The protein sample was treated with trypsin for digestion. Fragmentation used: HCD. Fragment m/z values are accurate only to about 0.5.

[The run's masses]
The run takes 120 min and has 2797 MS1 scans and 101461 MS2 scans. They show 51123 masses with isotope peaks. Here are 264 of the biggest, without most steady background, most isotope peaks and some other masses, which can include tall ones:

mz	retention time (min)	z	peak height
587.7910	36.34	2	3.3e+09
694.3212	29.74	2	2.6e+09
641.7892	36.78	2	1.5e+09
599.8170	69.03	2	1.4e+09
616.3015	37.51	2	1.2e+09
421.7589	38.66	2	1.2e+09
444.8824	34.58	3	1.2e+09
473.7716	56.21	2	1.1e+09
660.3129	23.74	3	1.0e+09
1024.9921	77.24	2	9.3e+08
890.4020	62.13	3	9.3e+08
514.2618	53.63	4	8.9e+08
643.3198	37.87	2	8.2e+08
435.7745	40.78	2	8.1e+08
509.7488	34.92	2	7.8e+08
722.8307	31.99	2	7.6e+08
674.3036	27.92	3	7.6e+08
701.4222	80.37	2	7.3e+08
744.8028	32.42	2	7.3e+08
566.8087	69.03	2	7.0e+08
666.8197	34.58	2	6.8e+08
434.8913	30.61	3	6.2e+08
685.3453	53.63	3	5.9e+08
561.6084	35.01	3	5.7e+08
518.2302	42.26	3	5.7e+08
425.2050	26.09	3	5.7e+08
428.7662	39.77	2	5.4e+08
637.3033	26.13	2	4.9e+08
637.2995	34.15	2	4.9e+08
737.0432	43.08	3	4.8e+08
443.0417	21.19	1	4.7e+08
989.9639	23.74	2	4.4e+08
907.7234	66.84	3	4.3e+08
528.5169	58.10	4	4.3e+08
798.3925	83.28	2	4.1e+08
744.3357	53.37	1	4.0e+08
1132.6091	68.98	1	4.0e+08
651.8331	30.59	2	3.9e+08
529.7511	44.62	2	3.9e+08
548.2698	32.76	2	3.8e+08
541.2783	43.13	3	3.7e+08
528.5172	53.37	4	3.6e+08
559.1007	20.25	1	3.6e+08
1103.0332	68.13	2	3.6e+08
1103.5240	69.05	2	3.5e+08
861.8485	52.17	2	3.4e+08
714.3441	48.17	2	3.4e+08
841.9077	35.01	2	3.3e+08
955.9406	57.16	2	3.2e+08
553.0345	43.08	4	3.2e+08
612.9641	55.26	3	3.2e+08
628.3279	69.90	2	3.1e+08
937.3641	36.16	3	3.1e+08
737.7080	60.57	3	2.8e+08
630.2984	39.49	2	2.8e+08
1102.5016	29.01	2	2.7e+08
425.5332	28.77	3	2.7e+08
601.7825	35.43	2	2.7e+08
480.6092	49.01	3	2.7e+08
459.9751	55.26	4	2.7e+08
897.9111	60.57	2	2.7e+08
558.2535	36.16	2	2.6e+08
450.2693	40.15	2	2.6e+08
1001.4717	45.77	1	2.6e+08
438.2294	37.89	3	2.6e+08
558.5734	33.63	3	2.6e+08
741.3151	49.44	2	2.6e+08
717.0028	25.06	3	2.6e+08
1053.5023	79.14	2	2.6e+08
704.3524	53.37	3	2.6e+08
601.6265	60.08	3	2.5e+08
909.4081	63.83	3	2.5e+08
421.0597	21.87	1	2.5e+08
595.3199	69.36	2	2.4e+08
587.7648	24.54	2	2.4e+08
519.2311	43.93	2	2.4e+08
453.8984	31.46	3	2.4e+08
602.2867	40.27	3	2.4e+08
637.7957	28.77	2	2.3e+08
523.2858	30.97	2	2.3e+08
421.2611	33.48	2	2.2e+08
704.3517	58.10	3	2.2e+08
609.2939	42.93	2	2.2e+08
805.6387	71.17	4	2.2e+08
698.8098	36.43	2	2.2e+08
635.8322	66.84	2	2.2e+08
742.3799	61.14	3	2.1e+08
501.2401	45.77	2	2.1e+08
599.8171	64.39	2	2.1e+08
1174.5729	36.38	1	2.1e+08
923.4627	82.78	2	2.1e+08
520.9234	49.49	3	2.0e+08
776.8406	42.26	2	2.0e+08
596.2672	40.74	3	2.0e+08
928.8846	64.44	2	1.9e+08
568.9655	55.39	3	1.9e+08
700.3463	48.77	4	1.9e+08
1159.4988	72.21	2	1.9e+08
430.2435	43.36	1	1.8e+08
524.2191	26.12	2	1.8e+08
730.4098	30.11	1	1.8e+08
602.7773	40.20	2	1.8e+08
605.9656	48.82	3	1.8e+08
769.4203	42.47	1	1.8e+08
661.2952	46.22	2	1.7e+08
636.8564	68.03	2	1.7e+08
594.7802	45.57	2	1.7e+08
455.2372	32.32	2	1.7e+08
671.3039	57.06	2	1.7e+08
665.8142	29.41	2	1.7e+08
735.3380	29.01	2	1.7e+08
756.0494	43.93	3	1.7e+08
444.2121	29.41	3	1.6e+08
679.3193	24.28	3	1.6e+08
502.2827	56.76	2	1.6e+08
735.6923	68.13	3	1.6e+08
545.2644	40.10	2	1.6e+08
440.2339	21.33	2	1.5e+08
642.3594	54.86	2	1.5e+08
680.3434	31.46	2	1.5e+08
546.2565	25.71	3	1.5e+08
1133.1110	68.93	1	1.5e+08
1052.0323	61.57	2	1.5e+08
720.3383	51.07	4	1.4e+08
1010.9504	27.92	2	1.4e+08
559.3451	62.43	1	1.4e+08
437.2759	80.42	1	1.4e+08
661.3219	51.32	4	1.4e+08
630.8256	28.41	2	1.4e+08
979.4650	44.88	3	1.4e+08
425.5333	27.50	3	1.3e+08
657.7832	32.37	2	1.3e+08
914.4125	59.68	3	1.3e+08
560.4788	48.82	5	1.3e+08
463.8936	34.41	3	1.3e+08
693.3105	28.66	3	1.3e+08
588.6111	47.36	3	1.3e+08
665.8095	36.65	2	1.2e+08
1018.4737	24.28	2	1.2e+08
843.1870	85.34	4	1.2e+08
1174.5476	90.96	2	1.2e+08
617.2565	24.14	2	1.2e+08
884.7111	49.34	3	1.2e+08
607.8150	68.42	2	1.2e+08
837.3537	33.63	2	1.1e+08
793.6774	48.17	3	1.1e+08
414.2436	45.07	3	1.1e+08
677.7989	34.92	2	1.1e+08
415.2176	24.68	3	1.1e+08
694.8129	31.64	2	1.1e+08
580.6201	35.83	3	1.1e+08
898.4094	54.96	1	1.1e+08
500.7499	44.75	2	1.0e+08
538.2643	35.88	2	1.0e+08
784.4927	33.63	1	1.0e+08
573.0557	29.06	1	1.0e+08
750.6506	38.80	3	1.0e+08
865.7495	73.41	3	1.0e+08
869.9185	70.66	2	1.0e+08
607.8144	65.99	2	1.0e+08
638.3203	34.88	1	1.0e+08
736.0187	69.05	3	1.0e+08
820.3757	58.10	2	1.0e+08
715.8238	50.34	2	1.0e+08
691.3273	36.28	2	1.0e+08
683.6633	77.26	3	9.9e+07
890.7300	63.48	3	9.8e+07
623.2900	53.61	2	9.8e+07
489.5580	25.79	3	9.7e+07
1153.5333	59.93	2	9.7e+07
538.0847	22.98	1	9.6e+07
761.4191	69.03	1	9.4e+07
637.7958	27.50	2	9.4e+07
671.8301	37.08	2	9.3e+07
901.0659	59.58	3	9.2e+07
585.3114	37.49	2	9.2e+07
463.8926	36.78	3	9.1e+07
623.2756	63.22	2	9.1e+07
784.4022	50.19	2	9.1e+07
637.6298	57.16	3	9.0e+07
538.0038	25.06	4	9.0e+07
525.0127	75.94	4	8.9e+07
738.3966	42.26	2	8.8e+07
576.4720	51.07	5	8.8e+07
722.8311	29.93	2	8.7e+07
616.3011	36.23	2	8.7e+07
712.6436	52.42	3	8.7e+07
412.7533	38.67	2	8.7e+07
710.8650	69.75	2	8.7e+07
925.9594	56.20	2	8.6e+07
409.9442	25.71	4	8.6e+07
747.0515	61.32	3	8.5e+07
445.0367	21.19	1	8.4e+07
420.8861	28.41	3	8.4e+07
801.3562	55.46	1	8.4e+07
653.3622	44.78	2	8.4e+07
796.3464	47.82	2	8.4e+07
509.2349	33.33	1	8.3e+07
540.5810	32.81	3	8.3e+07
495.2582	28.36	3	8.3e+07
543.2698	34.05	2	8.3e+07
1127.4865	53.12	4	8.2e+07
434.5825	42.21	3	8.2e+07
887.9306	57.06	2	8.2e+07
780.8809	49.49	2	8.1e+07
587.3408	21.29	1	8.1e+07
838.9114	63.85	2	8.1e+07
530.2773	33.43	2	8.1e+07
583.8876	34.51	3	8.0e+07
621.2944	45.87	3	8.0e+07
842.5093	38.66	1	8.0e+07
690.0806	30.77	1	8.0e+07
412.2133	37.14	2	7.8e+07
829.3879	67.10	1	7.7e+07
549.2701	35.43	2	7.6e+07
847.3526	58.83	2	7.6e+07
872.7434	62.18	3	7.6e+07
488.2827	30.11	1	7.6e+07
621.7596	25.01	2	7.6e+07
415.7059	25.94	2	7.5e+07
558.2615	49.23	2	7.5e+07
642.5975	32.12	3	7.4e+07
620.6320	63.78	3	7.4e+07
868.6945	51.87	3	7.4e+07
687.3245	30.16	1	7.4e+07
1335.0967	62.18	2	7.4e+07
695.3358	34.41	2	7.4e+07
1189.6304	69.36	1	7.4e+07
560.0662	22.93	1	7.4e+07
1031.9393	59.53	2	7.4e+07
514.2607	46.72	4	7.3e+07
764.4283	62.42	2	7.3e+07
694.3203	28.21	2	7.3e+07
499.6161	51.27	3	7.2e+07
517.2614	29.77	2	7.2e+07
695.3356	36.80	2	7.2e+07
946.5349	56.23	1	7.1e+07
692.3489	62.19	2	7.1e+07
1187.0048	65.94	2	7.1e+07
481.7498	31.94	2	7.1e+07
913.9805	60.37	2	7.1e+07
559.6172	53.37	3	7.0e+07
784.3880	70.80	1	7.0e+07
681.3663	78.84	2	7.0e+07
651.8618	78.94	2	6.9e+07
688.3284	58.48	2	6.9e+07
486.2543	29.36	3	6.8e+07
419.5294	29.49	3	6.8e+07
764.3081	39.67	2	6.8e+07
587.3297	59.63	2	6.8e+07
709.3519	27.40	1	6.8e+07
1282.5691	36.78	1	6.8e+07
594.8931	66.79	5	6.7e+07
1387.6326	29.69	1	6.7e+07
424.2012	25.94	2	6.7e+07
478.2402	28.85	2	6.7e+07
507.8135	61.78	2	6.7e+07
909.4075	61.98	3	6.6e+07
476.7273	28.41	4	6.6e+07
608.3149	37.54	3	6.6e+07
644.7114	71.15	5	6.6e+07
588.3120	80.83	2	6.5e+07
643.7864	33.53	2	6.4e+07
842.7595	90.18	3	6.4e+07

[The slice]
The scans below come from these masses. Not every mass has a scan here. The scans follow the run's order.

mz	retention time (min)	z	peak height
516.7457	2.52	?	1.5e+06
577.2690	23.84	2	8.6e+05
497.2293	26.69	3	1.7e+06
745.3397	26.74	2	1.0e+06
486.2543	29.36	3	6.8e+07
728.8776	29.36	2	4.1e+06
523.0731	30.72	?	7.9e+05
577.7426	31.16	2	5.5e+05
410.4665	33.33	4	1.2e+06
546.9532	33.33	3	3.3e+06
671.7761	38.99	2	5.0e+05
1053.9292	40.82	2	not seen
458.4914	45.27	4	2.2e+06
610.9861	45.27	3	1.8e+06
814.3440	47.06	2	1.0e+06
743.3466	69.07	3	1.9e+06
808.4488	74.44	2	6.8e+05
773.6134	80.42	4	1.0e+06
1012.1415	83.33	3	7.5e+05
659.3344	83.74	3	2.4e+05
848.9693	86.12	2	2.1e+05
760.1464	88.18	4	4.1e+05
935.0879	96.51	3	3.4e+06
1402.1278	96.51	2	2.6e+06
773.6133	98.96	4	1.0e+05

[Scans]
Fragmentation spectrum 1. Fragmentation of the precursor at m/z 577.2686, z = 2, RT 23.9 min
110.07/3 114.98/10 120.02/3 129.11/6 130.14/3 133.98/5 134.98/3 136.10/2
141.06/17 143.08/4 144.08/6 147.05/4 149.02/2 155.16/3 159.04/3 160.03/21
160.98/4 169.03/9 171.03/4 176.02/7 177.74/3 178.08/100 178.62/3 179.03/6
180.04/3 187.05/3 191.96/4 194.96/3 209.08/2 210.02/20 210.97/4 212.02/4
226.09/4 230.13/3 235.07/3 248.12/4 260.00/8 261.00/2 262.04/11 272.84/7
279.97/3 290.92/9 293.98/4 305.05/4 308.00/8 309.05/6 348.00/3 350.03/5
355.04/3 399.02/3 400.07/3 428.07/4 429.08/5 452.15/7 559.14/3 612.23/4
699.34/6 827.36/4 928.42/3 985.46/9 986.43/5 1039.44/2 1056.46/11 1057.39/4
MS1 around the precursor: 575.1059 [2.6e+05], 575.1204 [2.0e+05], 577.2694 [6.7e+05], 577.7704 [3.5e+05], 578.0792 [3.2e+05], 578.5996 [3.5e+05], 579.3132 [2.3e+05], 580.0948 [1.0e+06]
Hits: {"PAGTQSC[+57.0215]FGTK": "very high, 99%"}
Ions assigned:
ion	m/z
y1 +K	147.05
y2 +T	248.12
y4 +FG	452.15
y5 +C[+57.0215]	612.23
y6 +S	699.34
y7 +Q	827.36
y8 +T	928.42
y9 +G	985.46
y10 +A	1056.46
b2 +PA	169.03
b3 +G	226.09
y1-H2O	129.11
y2-H2O	230.13
y10-NH3	1039.44
a2	141.06
imm(F)	120.02
y9 13C	986.43
y10 13C	1057.39

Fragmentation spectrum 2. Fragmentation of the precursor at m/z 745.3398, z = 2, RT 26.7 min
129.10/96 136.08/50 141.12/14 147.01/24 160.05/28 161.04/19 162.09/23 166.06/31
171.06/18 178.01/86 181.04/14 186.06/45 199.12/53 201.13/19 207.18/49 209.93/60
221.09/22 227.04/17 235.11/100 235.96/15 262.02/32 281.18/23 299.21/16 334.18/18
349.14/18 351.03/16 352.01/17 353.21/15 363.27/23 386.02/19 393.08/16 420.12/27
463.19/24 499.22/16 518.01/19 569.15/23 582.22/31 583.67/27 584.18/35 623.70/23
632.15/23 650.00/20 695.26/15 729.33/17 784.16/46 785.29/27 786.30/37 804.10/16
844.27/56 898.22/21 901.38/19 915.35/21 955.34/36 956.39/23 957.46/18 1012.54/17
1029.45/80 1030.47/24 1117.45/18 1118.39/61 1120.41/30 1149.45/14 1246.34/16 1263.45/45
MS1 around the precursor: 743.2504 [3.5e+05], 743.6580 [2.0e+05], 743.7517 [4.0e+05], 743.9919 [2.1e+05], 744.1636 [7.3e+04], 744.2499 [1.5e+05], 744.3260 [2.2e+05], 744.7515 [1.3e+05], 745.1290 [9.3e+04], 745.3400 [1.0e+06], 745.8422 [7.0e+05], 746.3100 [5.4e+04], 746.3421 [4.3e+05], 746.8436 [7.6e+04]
Hits: {"LIPHNGYC[+57.0215]DGKSE": "very high, 99%"}
Ions assigned:
ion	m/z
y2 +SE	235.11
y3 +K	363.27
y4 +G	420.12
y6 +C[+57.0215]D	695.26
y8 +GY	915.35
y9 +N	1029.45
y10²⁺ +H	584.18
y11 +P	1263.45
b2 +LI	227.04
b8	955.34
y8-NH3	898.22
y10-NH3	1149.45
y11-NH3	1246.34
a2	199.12
b6 or y11²⁺	632.15
imm(Y)	136.08
b8 13C	956.39
y9 13C	1030.47

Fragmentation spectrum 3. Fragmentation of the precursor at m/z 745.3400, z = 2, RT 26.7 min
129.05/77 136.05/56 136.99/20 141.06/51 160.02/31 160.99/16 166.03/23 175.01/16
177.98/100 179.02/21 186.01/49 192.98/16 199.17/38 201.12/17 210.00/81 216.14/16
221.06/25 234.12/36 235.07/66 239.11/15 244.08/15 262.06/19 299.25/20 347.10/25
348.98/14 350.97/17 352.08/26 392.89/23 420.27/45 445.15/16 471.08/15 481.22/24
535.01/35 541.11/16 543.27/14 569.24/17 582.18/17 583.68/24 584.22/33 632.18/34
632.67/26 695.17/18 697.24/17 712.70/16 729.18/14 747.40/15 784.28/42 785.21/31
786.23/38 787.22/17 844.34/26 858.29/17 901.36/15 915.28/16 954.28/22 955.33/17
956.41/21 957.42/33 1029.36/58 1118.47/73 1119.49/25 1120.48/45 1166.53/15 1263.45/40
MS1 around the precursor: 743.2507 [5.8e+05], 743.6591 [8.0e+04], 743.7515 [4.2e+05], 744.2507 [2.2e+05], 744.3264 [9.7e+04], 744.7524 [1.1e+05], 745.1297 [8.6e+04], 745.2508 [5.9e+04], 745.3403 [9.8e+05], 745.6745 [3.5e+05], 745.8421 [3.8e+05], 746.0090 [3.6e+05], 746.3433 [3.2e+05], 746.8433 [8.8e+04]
Same precursor as scan 2 and at about the same time. Recurring here: scan 2's y2, y4, y6, y8, y9, y10²⁺ and y11.
Hits: {"LIPHNGYC[+57.0215]DGKSE": "very high, 99%"}
Ions assigned:
ion	m/z
y2 +SE	235.07
y4 +GK	420.27
y5 +D	535.01
y6 +C[+57.0215]	695.17
y7 +Y	858.29
y8 +G	915.28
y9 +N	1029.36
y10 +H	1166.53
y10²⁺	584.22
y11 +P	1263.45
a2	199.17
b6 or y11²⁺	632.18
imm(Y)	136.05

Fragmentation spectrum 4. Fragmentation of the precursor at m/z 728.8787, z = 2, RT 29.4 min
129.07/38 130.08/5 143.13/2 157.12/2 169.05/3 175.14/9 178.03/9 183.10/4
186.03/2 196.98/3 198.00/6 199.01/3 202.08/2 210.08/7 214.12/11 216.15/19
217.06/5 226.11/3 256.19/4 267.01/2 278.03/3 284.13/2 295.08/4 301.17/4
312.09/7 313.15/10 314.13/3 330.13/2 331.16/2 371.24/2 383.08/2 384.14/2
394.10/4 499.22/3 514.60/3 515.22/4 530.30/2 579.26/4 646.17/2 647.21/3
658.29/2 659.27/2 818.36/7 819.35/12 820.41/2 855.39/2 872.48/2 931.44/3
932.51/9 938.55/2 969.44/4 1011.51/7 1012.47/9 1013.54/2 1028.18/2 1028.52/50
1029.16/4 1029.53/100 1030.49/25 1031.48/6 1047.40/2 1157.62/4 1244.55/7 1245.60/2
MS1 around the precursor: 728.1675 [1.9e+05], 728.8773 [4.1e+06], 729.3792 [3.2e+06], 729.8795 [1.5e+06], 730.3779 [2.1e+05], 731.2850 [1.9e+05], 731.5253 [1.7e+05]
Hits: {"VNSKPIC[+57.0215]QFAHR": "very high, 99%"}
Ions assigned:
ion	m/z
y1 +R	175.14
y2 +H	312.09
y3 +A	383.08
y4 +F	530.30
y5 +Q	658.29
y6 +C[+57.0215]	818.36
y7 +I	931.44
y8 +P	1028.52
b2 +VN	214.12
b3 +S	301.17
y1-H2O	157.12
y2-NH3	295.08
y8-NH3	1011.51
b3-NH3	284.13
a2	186.03

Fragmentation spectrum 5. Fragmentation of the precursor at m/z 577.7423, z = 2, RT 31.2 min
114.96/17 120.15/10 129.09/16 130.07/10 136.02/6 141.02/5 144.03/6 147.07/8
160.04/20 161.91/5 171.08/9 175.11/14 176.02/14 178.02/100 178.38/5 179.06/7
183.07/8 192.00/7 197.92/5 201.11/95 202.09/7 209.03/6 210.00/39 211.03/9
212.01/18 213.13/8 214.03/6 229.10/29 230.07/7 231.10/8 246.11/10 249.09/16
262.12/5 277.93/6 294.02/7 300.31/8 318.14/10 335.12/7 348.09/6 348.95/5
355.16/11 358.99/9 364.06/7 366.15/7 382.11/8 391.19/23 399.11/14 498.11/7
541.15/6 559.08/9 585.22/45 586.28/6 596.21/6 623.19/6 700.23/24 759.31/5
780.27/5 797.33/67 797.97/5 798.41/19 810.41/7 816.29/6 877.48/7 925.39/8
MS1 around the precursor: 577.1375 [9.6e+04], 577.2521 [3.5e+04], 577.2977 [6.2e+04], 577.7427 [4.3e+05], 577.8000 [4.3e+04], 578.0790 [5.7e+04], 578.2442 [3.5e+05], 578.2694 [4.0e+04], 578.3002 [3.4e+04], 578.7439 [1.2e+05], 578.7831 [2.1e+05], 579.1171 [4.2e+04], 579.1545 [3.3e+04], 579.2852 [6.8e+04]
Hits: {"DLEPDSYC[+57.0215]R": "very high, 99%"}
Ions assigned:
ion	m/z
y1 +R	175.11
y2 +C[+57.0215]	335.12
y3 +Y	498.11
y4 +S	585.22
y5 +D	700.23
y6 +P	797.33
y6²⁺	399.11
b2 +DL	229.10
y2-NH3	318.14
y6-NH3	780.27
a2	201.11
imm(Y)	136.02
y4 13C	586.28

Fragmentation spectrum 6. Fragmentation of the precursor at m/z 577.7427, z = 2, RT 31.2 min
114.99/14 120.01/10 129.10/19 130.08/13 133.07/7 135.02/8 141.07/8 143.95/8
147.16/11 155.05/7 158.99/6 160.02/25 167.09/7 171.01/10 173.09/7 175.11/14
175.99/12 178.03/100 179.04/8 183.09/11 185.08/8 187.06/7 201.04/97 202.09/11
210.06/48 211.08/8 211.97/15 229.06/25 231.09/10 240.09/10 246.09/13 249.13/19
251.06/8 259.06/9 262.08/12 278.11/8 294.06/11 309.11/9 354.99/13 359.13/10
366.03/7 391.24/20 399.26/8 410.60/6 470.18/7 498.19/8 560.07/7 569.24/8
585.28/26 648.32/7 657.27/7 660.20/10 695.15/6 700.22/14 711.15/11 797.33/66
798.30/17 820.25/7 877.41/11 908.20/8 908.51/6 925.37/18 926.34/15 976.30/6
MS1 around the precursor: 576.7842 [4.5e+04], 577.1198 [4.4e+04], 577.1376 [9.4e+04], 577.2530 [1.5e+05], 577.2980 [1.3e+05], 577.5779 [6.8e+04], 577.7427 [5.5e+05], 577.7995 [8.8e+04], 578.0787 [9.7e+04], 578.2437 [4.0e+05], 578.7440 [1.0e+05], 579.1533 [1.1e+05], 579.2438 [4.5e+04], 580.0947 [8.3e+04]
The same precursor as scan 5 and at about the same time. The peaks in common include that scan's b2, y1, y3, y4, y5, y6 and y6²⁺.
Hits: {"DLEPDSYC[+57.0215]R": "very high, 99%"}
Ions assigned:
ion	m/z
y1 +R	175.11
y3 +YC[+57.0215]	498.19
y4 +S	585.28
y5 +D	700.22
y6 +P	797.33
y6²⁺	399.26
y7 +E	926.34
b2 +DL	229.06
b6	657.27
b7 +Y	820.25
a2	201.04
y6 13C	798.30

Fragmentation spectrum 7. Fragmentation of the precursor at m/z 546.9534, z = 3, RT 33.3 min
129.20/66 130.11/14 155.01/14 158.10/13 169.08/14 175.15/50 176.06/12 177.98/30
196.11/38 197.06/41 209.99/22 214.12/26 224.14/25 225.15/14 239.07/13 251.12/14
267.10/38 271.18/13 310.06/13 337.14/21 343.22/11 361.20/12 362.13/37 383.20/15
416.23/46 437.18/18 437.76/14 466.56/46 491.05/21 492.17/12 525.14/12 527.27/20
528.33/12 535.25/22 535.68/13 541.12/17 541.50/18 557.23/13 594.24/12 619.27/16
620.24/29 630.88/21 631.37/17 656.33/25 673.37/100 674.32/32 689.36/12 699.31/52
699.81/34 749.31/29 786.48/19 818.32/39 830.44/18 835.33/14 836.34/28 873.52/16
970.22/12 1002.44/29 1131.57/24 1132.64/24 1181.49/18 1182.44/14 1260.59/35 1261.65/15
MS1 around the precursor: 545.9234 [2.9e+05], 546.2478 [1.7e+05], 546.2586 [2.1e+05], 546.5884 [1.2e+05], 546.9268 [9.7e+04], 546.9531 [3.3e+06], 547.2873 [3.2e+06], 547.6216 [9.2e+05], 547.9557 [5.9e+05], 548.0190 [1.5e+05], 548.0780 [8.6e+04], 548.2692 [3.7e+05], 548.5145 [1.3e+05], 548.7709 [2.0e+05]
Hits: {"QLHEEESLKEQLR": "very high, 99%"}
Ions assigned:
ion	m/z
y1 +R	175.15
y3 +QL	416.23
y5 +KE	673.37
y5²⁺	337.14
y6 +L	786.48
y7 +S	873.52
y7²⁺	437.18
y8 +E	1002.44
y9 +E	1131.57
y10 +E	1260.59
y10²⁺	630.88
y11²⁺ +H	699.31
y11³⁺	466.56
y1-NH3	158.10
y2-NH3	271.18
y4-H2O	527.27
y5-NH3	656.33
y9-H2O²⁺	557.23
b2-H2O	224.14
b3-H2O	361.20
b3-NH3	362.13
b5-H2O	619.27
b5-NH3	620.24
b6-NH3	749.31
b7-H2O	835.33
b7-NH3	836.34
a2	214.12
prec-H2O³⁺	541.12
y5 13C	674.32
y10 13C	1261.65

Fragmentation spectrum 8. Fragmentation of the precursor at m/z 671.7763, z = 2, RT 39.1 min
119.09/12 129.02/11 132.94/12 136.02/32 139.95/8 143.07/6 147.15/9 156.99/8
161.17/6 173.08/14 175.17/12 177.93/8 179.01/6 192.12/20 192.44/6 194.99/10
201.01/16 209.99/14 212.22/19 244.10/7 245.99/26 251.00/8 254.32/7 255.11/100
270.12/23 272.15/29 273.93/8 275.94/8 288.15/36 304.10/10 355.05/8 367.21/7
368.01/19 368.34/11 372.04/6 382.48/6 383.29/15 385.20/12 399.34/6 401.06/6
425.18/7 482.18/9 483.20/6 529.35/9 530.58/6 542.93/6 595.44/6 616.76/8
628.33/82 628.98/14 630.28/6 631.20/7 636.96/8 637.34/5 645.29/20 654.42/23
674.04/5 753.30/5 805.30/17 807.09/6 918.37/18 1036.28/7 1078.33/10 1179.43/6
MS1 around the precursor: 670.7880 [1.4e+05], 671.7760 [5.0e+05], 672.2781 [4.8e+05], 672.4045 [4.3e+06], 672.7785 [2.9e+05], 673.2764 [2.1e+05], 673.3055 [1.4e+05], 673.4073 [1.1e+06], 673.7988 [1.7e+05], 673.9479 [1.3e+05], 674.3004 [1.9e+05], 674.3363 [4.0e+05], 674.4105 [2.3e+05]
Hits: {"YTC[+57.0215]IC[+57.0215]YDGYK": "very high, 99%"}
Ions assigned:
ion	m/z
y1 +K	147.15
y3 +GY	367.21
y4 +D	482.18
y5 +Y	645.29
y6 +C[+57.0215]	805.30
y7 +I	918.37
y8 +C[+57.0215]	1078.33
y9 +T	1179.43
b3 +YTC[+57.0215]	425.18
y1-H2O	129.02
y5-NH3	628.33

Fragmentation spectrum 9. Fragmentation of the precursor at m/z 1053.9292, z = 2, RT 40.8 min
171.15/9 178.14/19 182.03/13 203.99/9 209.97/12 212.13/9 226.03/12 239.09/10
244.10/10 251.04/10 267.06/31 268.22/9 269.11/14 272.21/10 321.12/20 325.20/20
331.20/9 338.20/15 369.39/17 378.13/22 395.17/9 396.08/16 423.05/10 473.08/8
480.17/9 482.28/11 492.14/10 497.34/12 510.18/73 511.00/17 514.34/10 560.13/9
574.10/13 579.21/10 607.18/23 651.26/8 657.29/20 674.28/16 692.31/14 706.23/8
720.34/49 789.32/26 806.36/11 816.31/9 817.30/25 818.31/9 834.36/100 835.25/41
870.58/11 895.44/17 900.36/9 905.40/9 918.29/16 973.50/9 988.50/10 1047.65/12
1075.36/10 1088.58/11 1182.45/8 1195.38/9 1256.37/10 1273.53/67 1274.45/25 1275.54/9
Hits: {"HEENPINPGVDQC[+57.0215]C[+57.0215]TSSY": "very high, 99%"}
Ions assigned:
ion	m/z
y1 +Y	182.03
y2 +S	269.11
y7	905.40
y11	1273.53
b2 +HE	267.06
b3 +E	396.08
b4 +N	510.18
b5 +P	607.18
b6 +I	720.34
b7 +N	834.36
b9 +PG	988.50
b3-H2O	378.13
b4-H2O	492.14
b7-H2O	816.31
b7-NH3	817.30
a2	239.09
a4	482.28
a5	579.21
a6	692.31
a7	806.36
b4 13C	511.00
b7-NH3 13C	818.31
b7 13C	835.25
y11 13C	1274.45

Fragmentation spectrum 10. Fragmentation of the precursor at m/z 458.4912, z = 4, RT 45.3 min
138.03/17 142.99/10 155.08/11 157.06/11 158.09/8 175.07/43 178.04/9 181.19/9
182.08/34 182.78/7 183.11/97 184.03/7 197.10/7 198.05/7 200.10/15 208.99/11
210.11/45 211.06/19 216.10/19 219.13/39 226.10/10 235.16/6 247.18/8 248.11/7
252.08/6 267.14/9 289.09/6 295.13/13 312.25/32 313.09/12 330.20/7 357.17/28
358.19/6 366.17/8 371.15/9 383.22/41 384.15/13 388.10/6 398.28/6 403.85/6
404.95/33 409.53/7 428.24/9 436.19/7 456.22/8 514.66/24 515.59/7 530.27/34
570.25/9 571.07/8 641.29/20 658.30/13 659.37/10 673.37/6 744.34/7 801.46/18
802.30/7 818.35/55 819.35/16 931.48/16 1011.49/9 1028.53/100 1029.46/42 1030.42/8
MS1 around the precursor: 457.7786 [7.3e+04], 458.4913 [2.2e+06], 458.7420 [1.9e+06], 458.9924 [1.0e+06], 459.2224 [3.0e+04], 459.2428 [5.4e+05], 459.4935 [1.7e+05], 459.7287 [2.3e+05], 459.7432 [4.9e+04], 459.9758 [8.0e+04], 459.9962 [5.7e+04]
Against scan 4, the neutral mass is about 374.19 Da heavier. Shared peaks include that scan's y1, y2, y3, y4, y5, y6, y7 and y8.
Hits: {"QVFVNSKPIC[+57.0215]QFAHR": "very high, 99%"}
Ions assigned:
ion	m/z
y1 +R	175.07
y2 +H	312.25
y3 +A	383.22
y4 +F	530.27
y5 +Q	658.30
y6 +C[+57.0215]	818.35
y7 +I	931.48
y8 +P	1028.53
y8²⁺	514.66
y2-NH3	295.13
y3-NH3	366.17
y5-NH3	641.29
y8-NH3	1011.49
b2-H2O	210.11
b3-H2O	357.17
b4-H2O	456.22
a2	200.10
y1-H2O or y2²⁺	157.06
b5-H2O or y9-NH3²⁺	570.25
y3 13C	384.15
y6 13C	819.35
y8 13C	1029.46

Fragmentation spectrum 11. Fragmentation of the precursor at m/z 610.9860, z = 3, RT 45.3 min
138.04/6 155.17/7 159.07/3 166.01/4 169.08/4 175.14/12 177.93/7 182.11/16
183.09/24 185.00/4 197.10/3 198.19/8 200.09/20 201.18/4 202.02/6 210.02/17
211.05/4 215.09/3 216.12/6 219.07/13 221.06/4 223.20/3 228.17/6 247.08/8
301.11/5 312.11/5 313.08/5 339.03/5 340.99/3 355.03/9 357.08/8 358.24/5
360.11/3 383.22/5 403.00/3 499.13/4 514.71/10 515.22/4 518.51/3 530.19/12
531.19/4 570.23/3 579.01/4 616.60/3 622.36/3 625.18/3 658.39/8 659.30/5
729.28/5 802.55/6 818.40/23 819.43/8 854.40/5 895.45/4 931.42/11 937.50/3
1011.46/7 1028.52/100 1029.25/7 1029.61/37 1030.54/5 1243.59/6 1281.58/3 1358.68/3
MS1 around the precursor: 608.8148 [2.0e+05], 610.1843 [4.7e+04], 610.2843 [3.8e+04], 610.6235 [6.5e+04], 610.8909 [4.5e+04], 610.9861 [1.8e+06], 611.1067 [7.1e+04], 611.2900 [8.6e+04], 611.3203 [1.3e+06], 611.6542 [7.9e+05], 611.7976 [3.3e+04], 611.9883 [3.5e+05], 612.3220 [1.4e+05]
The same neutral mass as scan 10, in a different charge state and at about the same time. The peaks in common include scan 10's y2, y3, y4, y5, y6, y7, y8 and y8²⁺.
Hits: {"QVFVNSKPIC[+57.0215]QFAHR": "very high, 99%"}
Ions assigned:
ion	m/z
y1 +R	175.14
y2 +H	312.11
y3 +A	383.22
y4 +F	530.19
y5 +Q	658.39
y6 +C[+57.0215]	818.40
y7 +I	931.42
y8 +P	1028.52
y8²⁺	514.71
y10 +SK	1243.59
y10²⁺	622.36
y13²⁺ +FVN	802.55
b2 +QV	228.17
y8-NH3	1011.46
b2-H2O	210.02
b3-H2O	357.08
a2	200.09
y4 13C	531.19
y6 13C	819.43

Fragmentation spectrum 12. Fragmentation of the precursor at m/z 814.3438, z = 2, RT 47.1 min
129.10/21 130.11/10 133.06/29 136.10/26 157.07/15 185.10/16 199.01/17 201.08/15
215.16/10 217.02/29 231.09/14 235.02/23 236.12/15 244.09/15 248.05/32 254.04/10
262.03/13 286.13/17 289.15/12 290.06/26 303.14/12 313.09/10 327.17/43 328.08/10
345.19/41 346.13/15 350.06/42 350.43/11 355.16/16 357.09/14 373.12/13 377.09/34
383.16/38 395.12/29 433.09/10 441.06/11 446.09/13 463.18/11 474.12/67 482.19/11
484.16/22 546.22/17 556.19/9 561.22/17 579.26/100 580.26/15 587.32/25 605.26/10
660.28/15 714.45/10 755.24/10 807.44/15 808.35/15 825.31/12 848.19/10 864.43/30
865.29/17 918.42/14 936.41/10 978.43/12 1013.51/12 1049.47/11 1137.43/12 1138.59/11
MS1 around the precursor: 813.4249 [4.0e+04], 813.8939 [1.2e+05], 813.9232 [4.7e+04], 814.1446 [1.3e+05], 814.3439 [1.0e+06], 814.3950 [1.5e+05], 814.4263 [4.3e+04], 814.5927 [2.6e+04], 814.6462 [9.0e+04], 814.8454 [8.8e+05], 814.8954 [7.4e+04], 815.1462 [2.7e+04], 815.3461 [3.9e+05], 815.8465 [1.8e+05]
Hits: {"YADLTEDQLPSC[+57.0215]ES": "very high, 99%"}
Ions assigned:
ion	m/z
y3 +C[+57.0215]ES	395.12
y4 +S	482.19
y5 +P	579.26
b3 +YAD	350.06
b4 +L	463.18
b7 +TED	808.35
b8 +Q	936.41
b9 +L	1049.47
y3-H2O	377.09
b5-H2O	546.22
b2-H2O or y2-H2O	217.02
y2 or b2	235.02
y5 13C	580.26

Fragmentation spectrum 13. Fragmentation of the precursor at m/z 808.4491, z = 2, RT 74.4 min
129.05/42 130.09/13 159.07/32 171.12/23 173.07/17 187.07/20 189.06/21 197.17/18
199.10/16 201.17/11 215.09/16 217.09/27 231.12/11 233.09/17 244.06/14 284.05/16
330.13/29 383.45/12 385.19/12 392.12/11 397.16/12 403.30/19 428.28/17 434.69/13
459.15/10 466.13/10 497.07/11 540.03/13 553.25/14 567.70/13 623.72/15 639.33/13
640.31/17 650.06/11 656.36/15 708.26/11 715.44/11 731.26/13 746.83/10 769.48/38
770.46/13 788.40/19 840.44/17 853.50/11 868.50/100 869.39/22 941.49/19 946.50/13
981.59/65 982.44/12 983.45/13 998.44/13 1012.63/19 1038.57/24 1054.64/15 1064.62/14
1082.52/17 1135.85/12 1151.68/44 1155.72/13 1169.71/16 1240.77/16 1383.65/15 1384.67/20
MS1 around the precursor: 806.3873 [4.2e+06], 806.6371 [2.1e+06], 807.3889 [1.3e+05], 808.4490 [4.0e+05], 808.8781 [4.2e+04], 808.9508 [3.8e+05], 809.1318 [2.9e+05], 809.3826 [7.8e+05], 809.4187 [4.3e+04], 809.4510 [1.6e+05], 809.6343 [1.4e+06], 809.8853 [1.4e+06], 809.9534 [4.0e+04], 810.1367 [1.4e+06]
Hits: {"LDVRGDIVLTSVDTL": "very high, 99%"}
Ions assigned:
ion	m/z
y2 +TL	233.09
b6	656.36
b7 +I	769.48
b8 +V	868.50
b9 +L	981.59
b10 +T	1082.52
b11 +S	1169.71
b13 +VD	1383.65
y3-H2O	330.13
b6-NH3	639.33
b10-H2O	1064.62
b11-H2O	1151.68
a2	201.17
b7 13C	770.46
b8 13C	869.39
b9 13C	982.44

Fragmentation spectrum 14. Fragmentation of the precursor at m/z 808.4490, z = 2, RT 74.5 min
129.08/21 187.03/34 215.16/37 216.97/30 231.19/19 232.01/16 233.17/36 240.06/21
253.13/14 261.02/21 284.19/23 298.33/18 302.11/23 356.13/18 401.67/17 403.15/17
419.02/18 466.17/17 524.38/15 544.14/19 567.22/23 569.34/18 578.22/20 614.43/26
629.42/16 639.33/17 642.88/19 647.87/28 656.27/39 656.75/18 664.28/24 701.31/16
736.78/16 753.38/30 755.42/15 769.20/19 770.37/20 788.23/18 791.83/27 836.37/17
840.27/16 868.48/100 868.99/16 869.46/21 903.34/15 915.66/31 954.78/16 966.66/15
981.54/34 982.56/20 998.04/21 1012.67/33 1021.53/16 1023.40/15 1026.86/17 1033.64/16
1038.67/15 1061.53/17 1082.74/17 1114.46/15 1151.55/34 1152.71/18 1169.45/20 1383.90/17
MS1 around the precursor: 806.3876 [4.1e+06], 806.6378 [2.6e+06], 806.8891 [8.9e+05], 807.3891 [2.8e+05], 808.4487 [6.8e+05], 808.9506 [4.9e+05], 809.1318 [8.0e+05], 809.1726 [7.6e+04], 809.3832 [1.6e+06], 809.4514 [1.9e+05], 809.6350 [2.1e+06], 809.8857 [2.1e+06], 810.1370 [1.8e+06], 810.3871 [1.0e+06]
Same precursor as scan 13 and at about the same time. Shared peaks include that scan's b6, b8, b9, b10 and y2.
Hits: {"LDVRGDIVLTSVDTL": "very high, 99%"}
Ions assigned:
ion	m/z
y2 +TL	233.17
b6	656.27
b8 +IV	868.48
b9 +L	981.54
b10 +T	1082.74
y2-H2O	215.16
b4-H2O	466.17
b6-NH3	639.33
b11-H2O	1151.55
b9 13C	982.56
b11-H2O 13C	1152.71

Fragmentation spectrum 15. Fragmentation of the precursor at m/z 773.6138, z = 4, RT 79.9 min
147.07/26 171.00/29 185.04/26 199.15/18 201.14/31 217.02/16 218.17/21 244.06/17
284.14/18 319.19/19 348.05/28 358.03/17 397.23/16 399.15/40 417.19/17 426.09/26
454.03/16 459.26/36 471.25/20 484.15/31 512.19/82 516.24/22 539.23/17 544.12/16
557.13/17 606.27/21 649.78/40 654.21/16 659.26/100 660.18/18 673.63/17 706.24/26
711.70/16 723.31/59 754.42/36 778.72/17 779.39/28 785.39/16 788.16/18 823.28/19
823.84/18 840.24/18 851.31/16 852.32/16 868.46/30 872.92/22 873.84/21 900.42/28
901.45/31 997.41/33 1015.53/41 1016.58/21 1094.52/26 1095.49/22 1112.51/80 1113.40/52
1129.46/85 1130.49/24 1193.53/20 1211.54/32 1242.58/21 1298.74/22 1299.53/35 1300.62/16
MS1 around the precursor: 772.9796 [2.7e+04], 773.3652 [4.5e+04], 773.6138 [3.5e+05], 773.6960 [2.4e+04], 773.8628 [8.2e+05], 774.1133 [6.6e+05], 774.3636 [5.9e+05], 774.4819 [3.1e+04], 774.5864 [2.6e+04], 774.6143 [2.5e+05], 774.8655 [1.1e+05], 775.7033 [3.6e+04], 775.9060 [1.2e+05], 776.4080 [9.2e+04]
Hits: {"DPEGLFLQDNIVAE[+57.0215]FSVDENGHMSATAK": "very low, 15%", "DPEGLFLQDNIVAEFSVDENGH[+57.0215]MSATAK": "very low, 10%", "DPEGLFLQDNIVAEFSVDENGHM[+57.0215]SATAK": "very low, 10%", "none of these": "moderate, 65%"}
Ions assigned (top candidate):
ion	m/z
y1 +K	147.07
y2 +A	218.17
y3 +T	319.19
y15²⁺	840.24
b4	399.15
b5 +L	512.19
b6 +F	659.26
b8 +LQ	900.42
b9 +D	1015.53
b10 +N	1129.46
b7-H2O	754.42
b9-H2O	997.41
a2	185.04
b11 or b22²⁺	1242.58
b6 13C	660.18
b9 13C	1016.58
b10 13C	1130.49

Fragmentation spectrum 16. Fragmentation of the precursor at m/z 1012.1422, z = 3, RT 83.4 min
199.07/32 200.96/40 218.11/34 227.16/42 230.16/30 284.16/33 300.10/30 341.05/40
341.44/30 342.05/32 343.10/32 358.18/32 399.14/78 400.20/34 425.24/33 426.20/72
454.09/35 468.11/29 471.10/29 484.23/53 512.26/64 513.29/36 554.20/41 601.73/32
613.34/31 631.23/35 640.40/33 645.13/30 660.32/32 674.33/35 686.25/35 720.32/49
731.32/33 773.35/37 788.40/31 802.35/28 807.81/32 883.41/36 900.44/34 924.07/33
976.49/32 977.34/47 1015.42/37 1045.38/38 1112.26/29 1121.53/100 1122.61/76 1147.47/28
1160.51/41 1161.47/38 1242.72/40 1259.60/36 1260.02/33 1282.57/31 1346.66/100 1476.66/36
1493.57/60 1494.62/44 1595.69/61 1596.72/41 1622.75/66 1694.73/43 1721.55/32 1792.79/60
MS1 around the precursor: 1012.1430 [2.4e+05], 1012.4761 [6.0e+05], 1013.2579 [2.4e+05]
Hits: {"DPEGLFLQDNIVAEFSVDENGHMSATAK": "very high, 99%"}
Ions assigned:
ion	m/z
y2 +AK	218.11
y8	802.35
y10 +EN	1045.38
y11 +D	1160.51
y12 +V	1259.60
y13 +S	1346.66
y14 +F	1493.57
y15 +E	1622.75
y17 +VA	1792.79
b4	399.14
b5 +L	512.26
b8 +FLQ	900.44
b9 +D	1015.42
b11 +NI	1242.72
y14 13C	1494.62

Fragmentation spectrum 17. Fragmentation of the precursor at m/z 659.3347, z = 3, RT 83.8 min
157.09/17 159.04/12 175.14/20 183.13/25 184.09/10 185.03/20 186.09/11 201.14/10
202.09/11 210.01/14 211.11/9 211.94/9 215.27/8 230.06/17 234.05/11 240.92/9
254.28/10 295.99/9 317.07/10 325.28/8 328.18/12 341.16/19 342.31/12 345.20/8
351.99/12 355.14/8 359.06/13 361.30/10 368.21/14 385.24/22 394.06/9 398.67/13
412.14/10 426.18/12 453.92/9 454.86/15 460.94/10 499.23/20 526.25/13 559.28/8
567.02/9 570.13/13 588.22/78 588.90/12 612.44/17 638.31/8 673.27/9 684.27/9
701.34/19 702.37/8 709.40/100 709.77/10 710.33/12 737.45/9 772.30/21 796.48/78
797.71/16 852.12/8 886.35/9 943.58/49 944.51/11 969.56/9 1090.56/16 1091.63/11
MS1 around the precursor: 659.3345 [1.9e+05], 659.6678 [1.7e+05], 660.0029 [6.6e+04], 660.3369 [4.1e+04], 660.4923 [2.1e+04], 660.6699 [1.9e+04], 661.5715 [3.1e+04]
Hits: {"[+57.0215]-ATENDIANFFSPLNPIR": "moderate, 75%", "none of these": "very low, 25%"}
Ions assigned:
ion	m/z
y1 +R	175.14
y3 +PI	385.24
y4 +N	499.23
y5 +L	612.44
y6 +P	709.40
y7 +S	796.48
y8 +F	943.58
y9 +F	1090.56
y11²⁺ +AN	638.31
b2 +[+57.0215]-AT	230.06
b3 +E	359.06
b5 +ND	588.22
b6 +I	701.34
b7 +A	772.30
b8 +N	886.35
y1-H2O	157.09
y3-NH3	368.21
b3-H2O	341.16
b6-NH3	684.27
a2	202.09
a6	673.27
b6 13C	702.37
y8 13C	944.51
y9 13C	1091.63

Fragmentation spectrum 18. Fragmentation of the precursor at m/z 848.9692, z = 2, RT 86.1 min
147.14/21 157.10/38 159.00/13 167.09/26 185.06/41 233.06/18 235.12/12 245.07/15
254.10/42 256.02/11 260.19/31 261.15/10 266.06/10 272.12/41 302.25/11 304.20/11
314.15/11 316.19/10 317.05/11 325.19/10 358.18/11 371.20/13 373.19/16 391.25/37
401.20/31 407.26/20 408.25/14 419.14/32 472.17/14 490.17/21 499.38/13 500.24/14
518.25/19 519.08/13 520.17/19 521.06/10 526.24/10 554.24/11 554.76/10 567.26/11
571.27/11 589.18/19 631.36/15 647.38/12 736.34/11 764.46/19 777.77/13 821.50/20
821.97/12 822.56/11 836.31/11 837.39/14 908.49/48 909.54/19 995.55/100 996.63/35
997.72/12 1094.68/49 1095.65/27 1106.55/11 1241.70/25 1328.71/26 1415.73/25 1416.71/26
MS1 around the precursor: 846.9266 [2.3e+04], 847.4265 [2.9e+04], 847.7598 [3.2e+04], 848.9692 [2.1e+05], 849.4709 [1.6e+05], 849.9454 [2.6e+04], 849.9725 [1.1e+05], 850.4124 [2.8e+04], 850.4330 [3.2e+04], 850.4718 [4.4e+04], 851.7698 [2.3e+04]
Hits: {"IAPSSFVSSGPFLFIK": "very high, 99%"}
Ions assigned:
ion	m/z
y1 +K	147.14
y2 +I	260.19
y3 +F	407.26
y6 +PFL	764.46
y7 +G	821.50
y8 +S	908.49
y9 +S	995.55
y10 +V	1094.68
y11 +F	1241.70
y12 +S	1328.71
y13 +S	1415.73
b2 +IA	185.06
b2-H2O	167.09
a2	157.10
a3	254.10
y8 13C	909.54
y9 13C	996.63
y10 13C	1095.65
y13 13C	1416.71

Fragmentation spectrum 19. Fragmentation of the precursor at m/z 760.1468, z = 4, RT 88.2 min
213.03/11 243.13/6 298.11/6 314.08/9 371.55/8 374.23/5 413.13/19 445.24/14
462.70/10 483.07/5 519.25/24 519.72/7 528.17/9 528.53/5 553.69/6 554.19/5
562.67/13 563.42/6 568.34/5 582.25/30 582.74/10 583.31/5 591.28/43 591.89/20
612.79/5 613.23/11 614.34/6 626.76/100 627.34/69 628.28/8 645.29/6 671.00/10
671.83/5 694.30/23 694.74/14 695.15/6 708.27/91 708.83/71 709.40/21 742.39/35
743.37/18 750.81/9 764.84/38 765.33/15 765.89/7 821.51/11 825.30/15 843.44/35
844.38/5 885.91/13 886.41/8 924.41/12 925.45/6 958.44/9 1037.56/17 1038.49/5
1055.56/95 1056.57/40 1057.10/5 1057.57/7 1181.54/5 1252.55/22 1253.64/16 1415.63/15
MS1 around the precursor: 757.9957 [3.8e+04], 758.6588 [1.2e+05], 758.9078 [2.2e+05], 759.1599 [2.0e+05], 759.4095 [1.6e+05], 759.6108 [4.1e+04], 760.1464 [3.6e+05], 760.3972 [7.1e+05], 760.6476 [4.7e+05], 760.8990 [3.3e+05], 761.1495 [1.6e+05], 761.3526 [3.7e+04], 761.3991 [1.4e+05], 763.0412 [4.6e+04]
Hits: {"[+57.0215]-HRDFPDVLSGAYIIEVIPDTPAEAGGLK": "low, 45%", "[+57.0215]-HRDFPDVISGAYIIEVIPDTPAEAGGLK": "very low, 20%", "H[+57.0215]RDFPDVLSGAYIIEVIPDTPAEAGGLK": "very low, 5%", "none of these": "very low, 30%"}
Ions assigned (top candidate):
ion	m/z
y4	374.23
y5 +A	445.24
y7 +AE	645.29
y8 +P	742.39
y9 +T	843.44
y10 +D	958.44
y11 +P	1055.56
y11²⁺	528.17
b4	613.23
b6 +PD	825.30
b6²⁺	413.13
b7 +V	924.41
b7²⁺	462.70
b8 +L	1037.56
b8²⁺	519.25
b9²⁺ +S	562.67
b10 +G	1181.54
b11 +A	1252.55
b11²⁺	626.76
b12 +Y	1415.63
b12²⁺	708.27
b13²⁺ +I	764.84
b14²⁺ +I	821.51
b15²⁺ +E	885.91
b18³⁺ +VIP	694.30
y2-NH3	243.13
b10²⁺ or b15³⁺	591.28
y8 13C	743.37
y9 13C	844.38
b7 13C	925.45
y11 13C	1056.57
b11 13C	1253.64

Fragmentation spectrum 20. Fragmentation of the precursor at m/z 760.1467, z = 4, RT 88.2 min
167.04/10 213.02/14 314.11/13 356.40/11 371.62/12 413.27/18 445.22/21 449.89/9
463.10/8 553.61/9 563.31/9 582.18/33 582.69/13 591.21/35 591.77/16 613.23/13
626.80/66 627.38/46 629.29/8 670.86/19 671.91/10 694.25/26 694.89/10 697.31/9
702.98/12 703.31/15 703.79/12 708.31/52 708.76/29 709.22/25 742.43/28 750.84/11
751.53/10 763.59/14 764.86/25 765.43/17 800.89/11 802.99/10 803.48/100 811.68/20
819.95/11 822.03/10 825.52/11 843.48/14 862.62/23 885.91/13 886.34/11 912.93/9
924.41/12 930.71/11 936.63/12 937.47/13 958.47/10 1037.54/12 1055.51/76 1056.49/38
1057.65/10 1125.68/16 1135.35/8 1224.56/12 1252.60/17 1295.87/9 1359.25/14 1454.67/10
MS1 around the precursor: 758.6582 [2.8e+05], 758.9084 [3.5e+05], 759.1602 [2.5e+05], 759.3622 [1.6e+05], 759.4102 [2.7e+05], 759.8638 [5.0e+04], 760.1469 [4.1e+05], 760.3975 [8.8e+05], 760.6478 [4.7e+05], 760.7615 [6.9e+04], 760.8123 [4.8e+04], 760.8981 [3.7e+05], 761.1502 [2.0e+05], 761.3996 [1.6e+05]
Hits: {"[+57.0215]-HRDFPDVLSGAYIIEVIPDTPAEAGGLK": "very low, 35%", "H[+57.0215]RDFPDVLSGAYIIEVIPDTPAEAGGLK": "very low, 15%", "[+57.0215]-HRDFPDVISGAYIIEVIPDTPAEAGGLK": "very low, 15%", "HRD[+57.0215]FPDVLSGAYIIEVIPDTPAEAGGLK": "very low, 5%", "none of these": "very low, 30%"}
Ions assigned (top candidate):
ion	m/z
y5	445.22
y8 +PAE	742.43
y9 +T	843.48
y10 +D	958.47
y11 +P	1055.51
b4	613.23
b6²⁺ +PD	413.27
b7 +V	924.41
b8 +L	1037.54
b10²⁺ +SG	591.77
b11 +A	1252.60
b11²⁺	626.80
b12²⁺ +Y	708.31
b13²⁺ +I	764.86
b15²⁺ +IE	885.91
y16-H2O²⁺	802.99
y11 13C	1056.49

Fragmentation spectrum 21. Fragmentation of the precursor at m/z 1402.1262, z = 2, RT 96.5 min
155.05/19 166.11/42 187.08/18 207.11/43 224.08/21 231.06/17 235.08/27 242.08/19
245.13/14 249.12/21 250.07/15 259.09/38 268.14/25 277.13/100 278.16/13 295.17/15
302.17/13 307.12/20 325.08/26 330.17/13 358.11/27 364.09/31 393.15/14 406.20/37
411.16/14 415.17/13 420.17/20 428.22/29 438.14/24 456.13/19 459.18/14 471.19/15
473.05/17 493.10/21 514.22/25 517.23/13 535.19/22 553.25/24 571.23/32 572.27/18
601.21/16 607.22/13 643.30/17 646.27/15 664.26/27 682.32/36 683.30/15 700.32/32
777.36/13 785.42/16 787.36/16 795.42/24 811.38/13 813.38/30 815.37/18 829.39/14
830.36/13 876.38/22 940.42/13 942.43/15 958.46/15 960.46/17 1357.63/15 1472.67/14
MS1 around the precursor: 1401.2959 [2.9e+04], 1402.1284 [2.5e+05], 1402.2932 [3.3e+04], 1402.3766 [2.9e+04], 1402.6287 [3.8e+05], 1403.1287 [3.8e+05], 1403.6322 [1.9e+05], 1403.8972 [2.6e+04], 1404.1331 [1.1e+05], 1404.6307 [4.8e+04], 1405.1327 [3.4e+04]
Hits: {"GPSTLDELFEELDKNGDGEVSFEEF": "high, 90%"}
Ions assigned:
ion	m/z
y1 +F	166.11
y2 +E	295.17
y12	1357.63
y13 +D	1472.67
b2 +GP	155.05
b3 +S	242.08
b5 +TL	456.13
b7 +DE	700.32
b8 +L	813.38
b9 +F	960.46
y2-H2O	277.13
y3-H2O	406.20
b3-H2O	224.08
b4-H2O	325.08
b5-H2O	438.14
b7-H2O	682.32
b8-H2O	795.42
b9-H2O	942.43
a5	428.22
a8	785.42
b6-H2O or y4-H2O	553.25
y4 or b6	571.23
b7-H2O 13C	683.30

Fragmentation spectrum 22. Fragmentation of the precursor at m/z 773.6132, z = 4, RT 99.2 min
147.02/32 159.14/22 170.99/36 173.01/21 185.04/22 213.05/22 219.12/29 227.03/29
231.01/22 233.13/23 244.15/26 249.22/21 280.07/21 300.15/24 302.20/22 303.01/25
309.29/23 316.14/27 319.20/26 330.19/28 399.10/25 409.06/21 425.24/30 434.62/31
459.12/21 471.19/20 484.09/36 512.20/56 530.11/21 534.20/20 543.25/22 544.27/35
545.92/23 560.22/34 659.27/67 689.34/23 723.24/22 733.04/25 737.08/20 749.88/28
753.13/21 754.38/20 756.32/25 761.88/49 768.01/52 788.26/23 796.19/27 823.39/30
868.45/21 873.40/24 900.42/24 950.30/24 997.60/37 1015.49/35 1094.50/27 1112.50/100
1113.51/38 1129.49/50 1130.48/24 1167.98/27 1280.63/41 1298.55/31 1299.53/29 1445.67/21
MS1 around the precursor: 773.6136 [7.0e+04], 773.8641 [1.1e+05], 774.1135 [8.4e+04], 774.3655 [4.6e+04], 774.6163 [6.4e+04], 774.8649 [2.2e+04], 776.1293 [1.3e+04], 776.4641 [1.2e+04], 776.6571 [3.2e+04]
Hits: {"DPEGLFLQDNIVAEFSVDENGH[+57.0215]MSATAK": "very low, 10%", "DPEGLFLQDNIVAEFSVDENGHM[+57.0215]SATAK": "very low, 10%", "DPEGLFLQDNIVAE[+57.0215]FSVDENGHMSATAK": "very low, 5%", "none of these": "moderate, 75%"}
Ions assigned (top candidate):
ion	m/z
y1 +K	147.02
y3 +TA	319.20
b2 +DP	213.05
b4 +EG	399.10
b5 +L	512.20
b6 +F	659.27
b8 +LQ	900.42
b9 +D	1015.49
b10 +N	1129.49
y3-NH3	302.20
y12-H2O	1298.55
b7-H2O	754.38
b10-NH3	1112.50
a2	185.04
b10-NH3 13C	1113.51
b10 13C	1130.48

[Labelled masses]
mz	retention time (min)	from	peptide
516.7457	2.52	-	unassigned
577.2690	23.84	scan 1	PAGTQSC[+57.0215]FGTK
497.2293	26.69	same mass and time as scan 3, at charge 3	LIPHNGYC[+57.0215]DGKSE
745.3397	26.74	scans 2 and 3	LIPHNGYC[+57.0215]DGKSE
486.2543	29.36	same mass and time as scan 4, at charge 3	VNSKPIC[+57.0215]QFAHR
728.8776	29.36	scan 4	VNSKPIC[+57.0215]QFAHR
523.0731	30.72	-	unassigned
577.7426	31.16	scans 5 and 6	DLEPDSYC[+57.0215]R
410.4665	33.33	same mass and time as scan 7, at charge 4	QLHEEESLKEQLR
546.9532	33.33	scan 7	QLHEEESLKEQLR
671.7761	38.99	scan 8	YTC[+57.0215]IC[+57.0215]YDGYK
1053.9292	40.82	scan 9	HEENPINPGVDQC[+57.0215]C[+57.0215]TSSY
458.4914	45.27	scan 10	QVFVNSKPIC[+57.0215]QFAHR
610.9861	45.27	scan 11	QVFVNSKPIC[+57.0215]QFAHR
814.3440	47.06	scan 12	YADLTEDQLPSC[+57.0215]ES
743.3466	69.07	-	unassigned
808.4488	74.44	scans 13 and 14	LDVRGDIVLTSVDTL
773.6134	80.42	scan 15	DPEGLFLQDNIVAE[+57.0215]FSVDENGHMSATAK (only a guess)
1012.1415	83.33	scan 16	DPEGLFLQDNIVAEFSVDENGHMSATAK
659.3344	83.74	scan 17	[+57.0215]-ATENDIANFFSPLNPIR (uncertain)
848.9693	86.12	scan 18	IAPSSFVSSGPFLFIK
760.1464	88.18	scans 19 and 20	[+57.0215]-HRDFPDVLSGAYIIEVIPDTPAEAGGLK (only a guess)
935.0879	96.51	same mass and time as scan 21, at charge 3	GPSTLDELFEELDKNGDGEVSFEEF
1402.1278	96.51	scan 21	GPSTLDELFEELDKNGDGEVSFEEF
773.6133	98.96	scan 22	DPEGLFLQDNIVAEFSVDENGH[+57.0215]MSATAK (only a guess)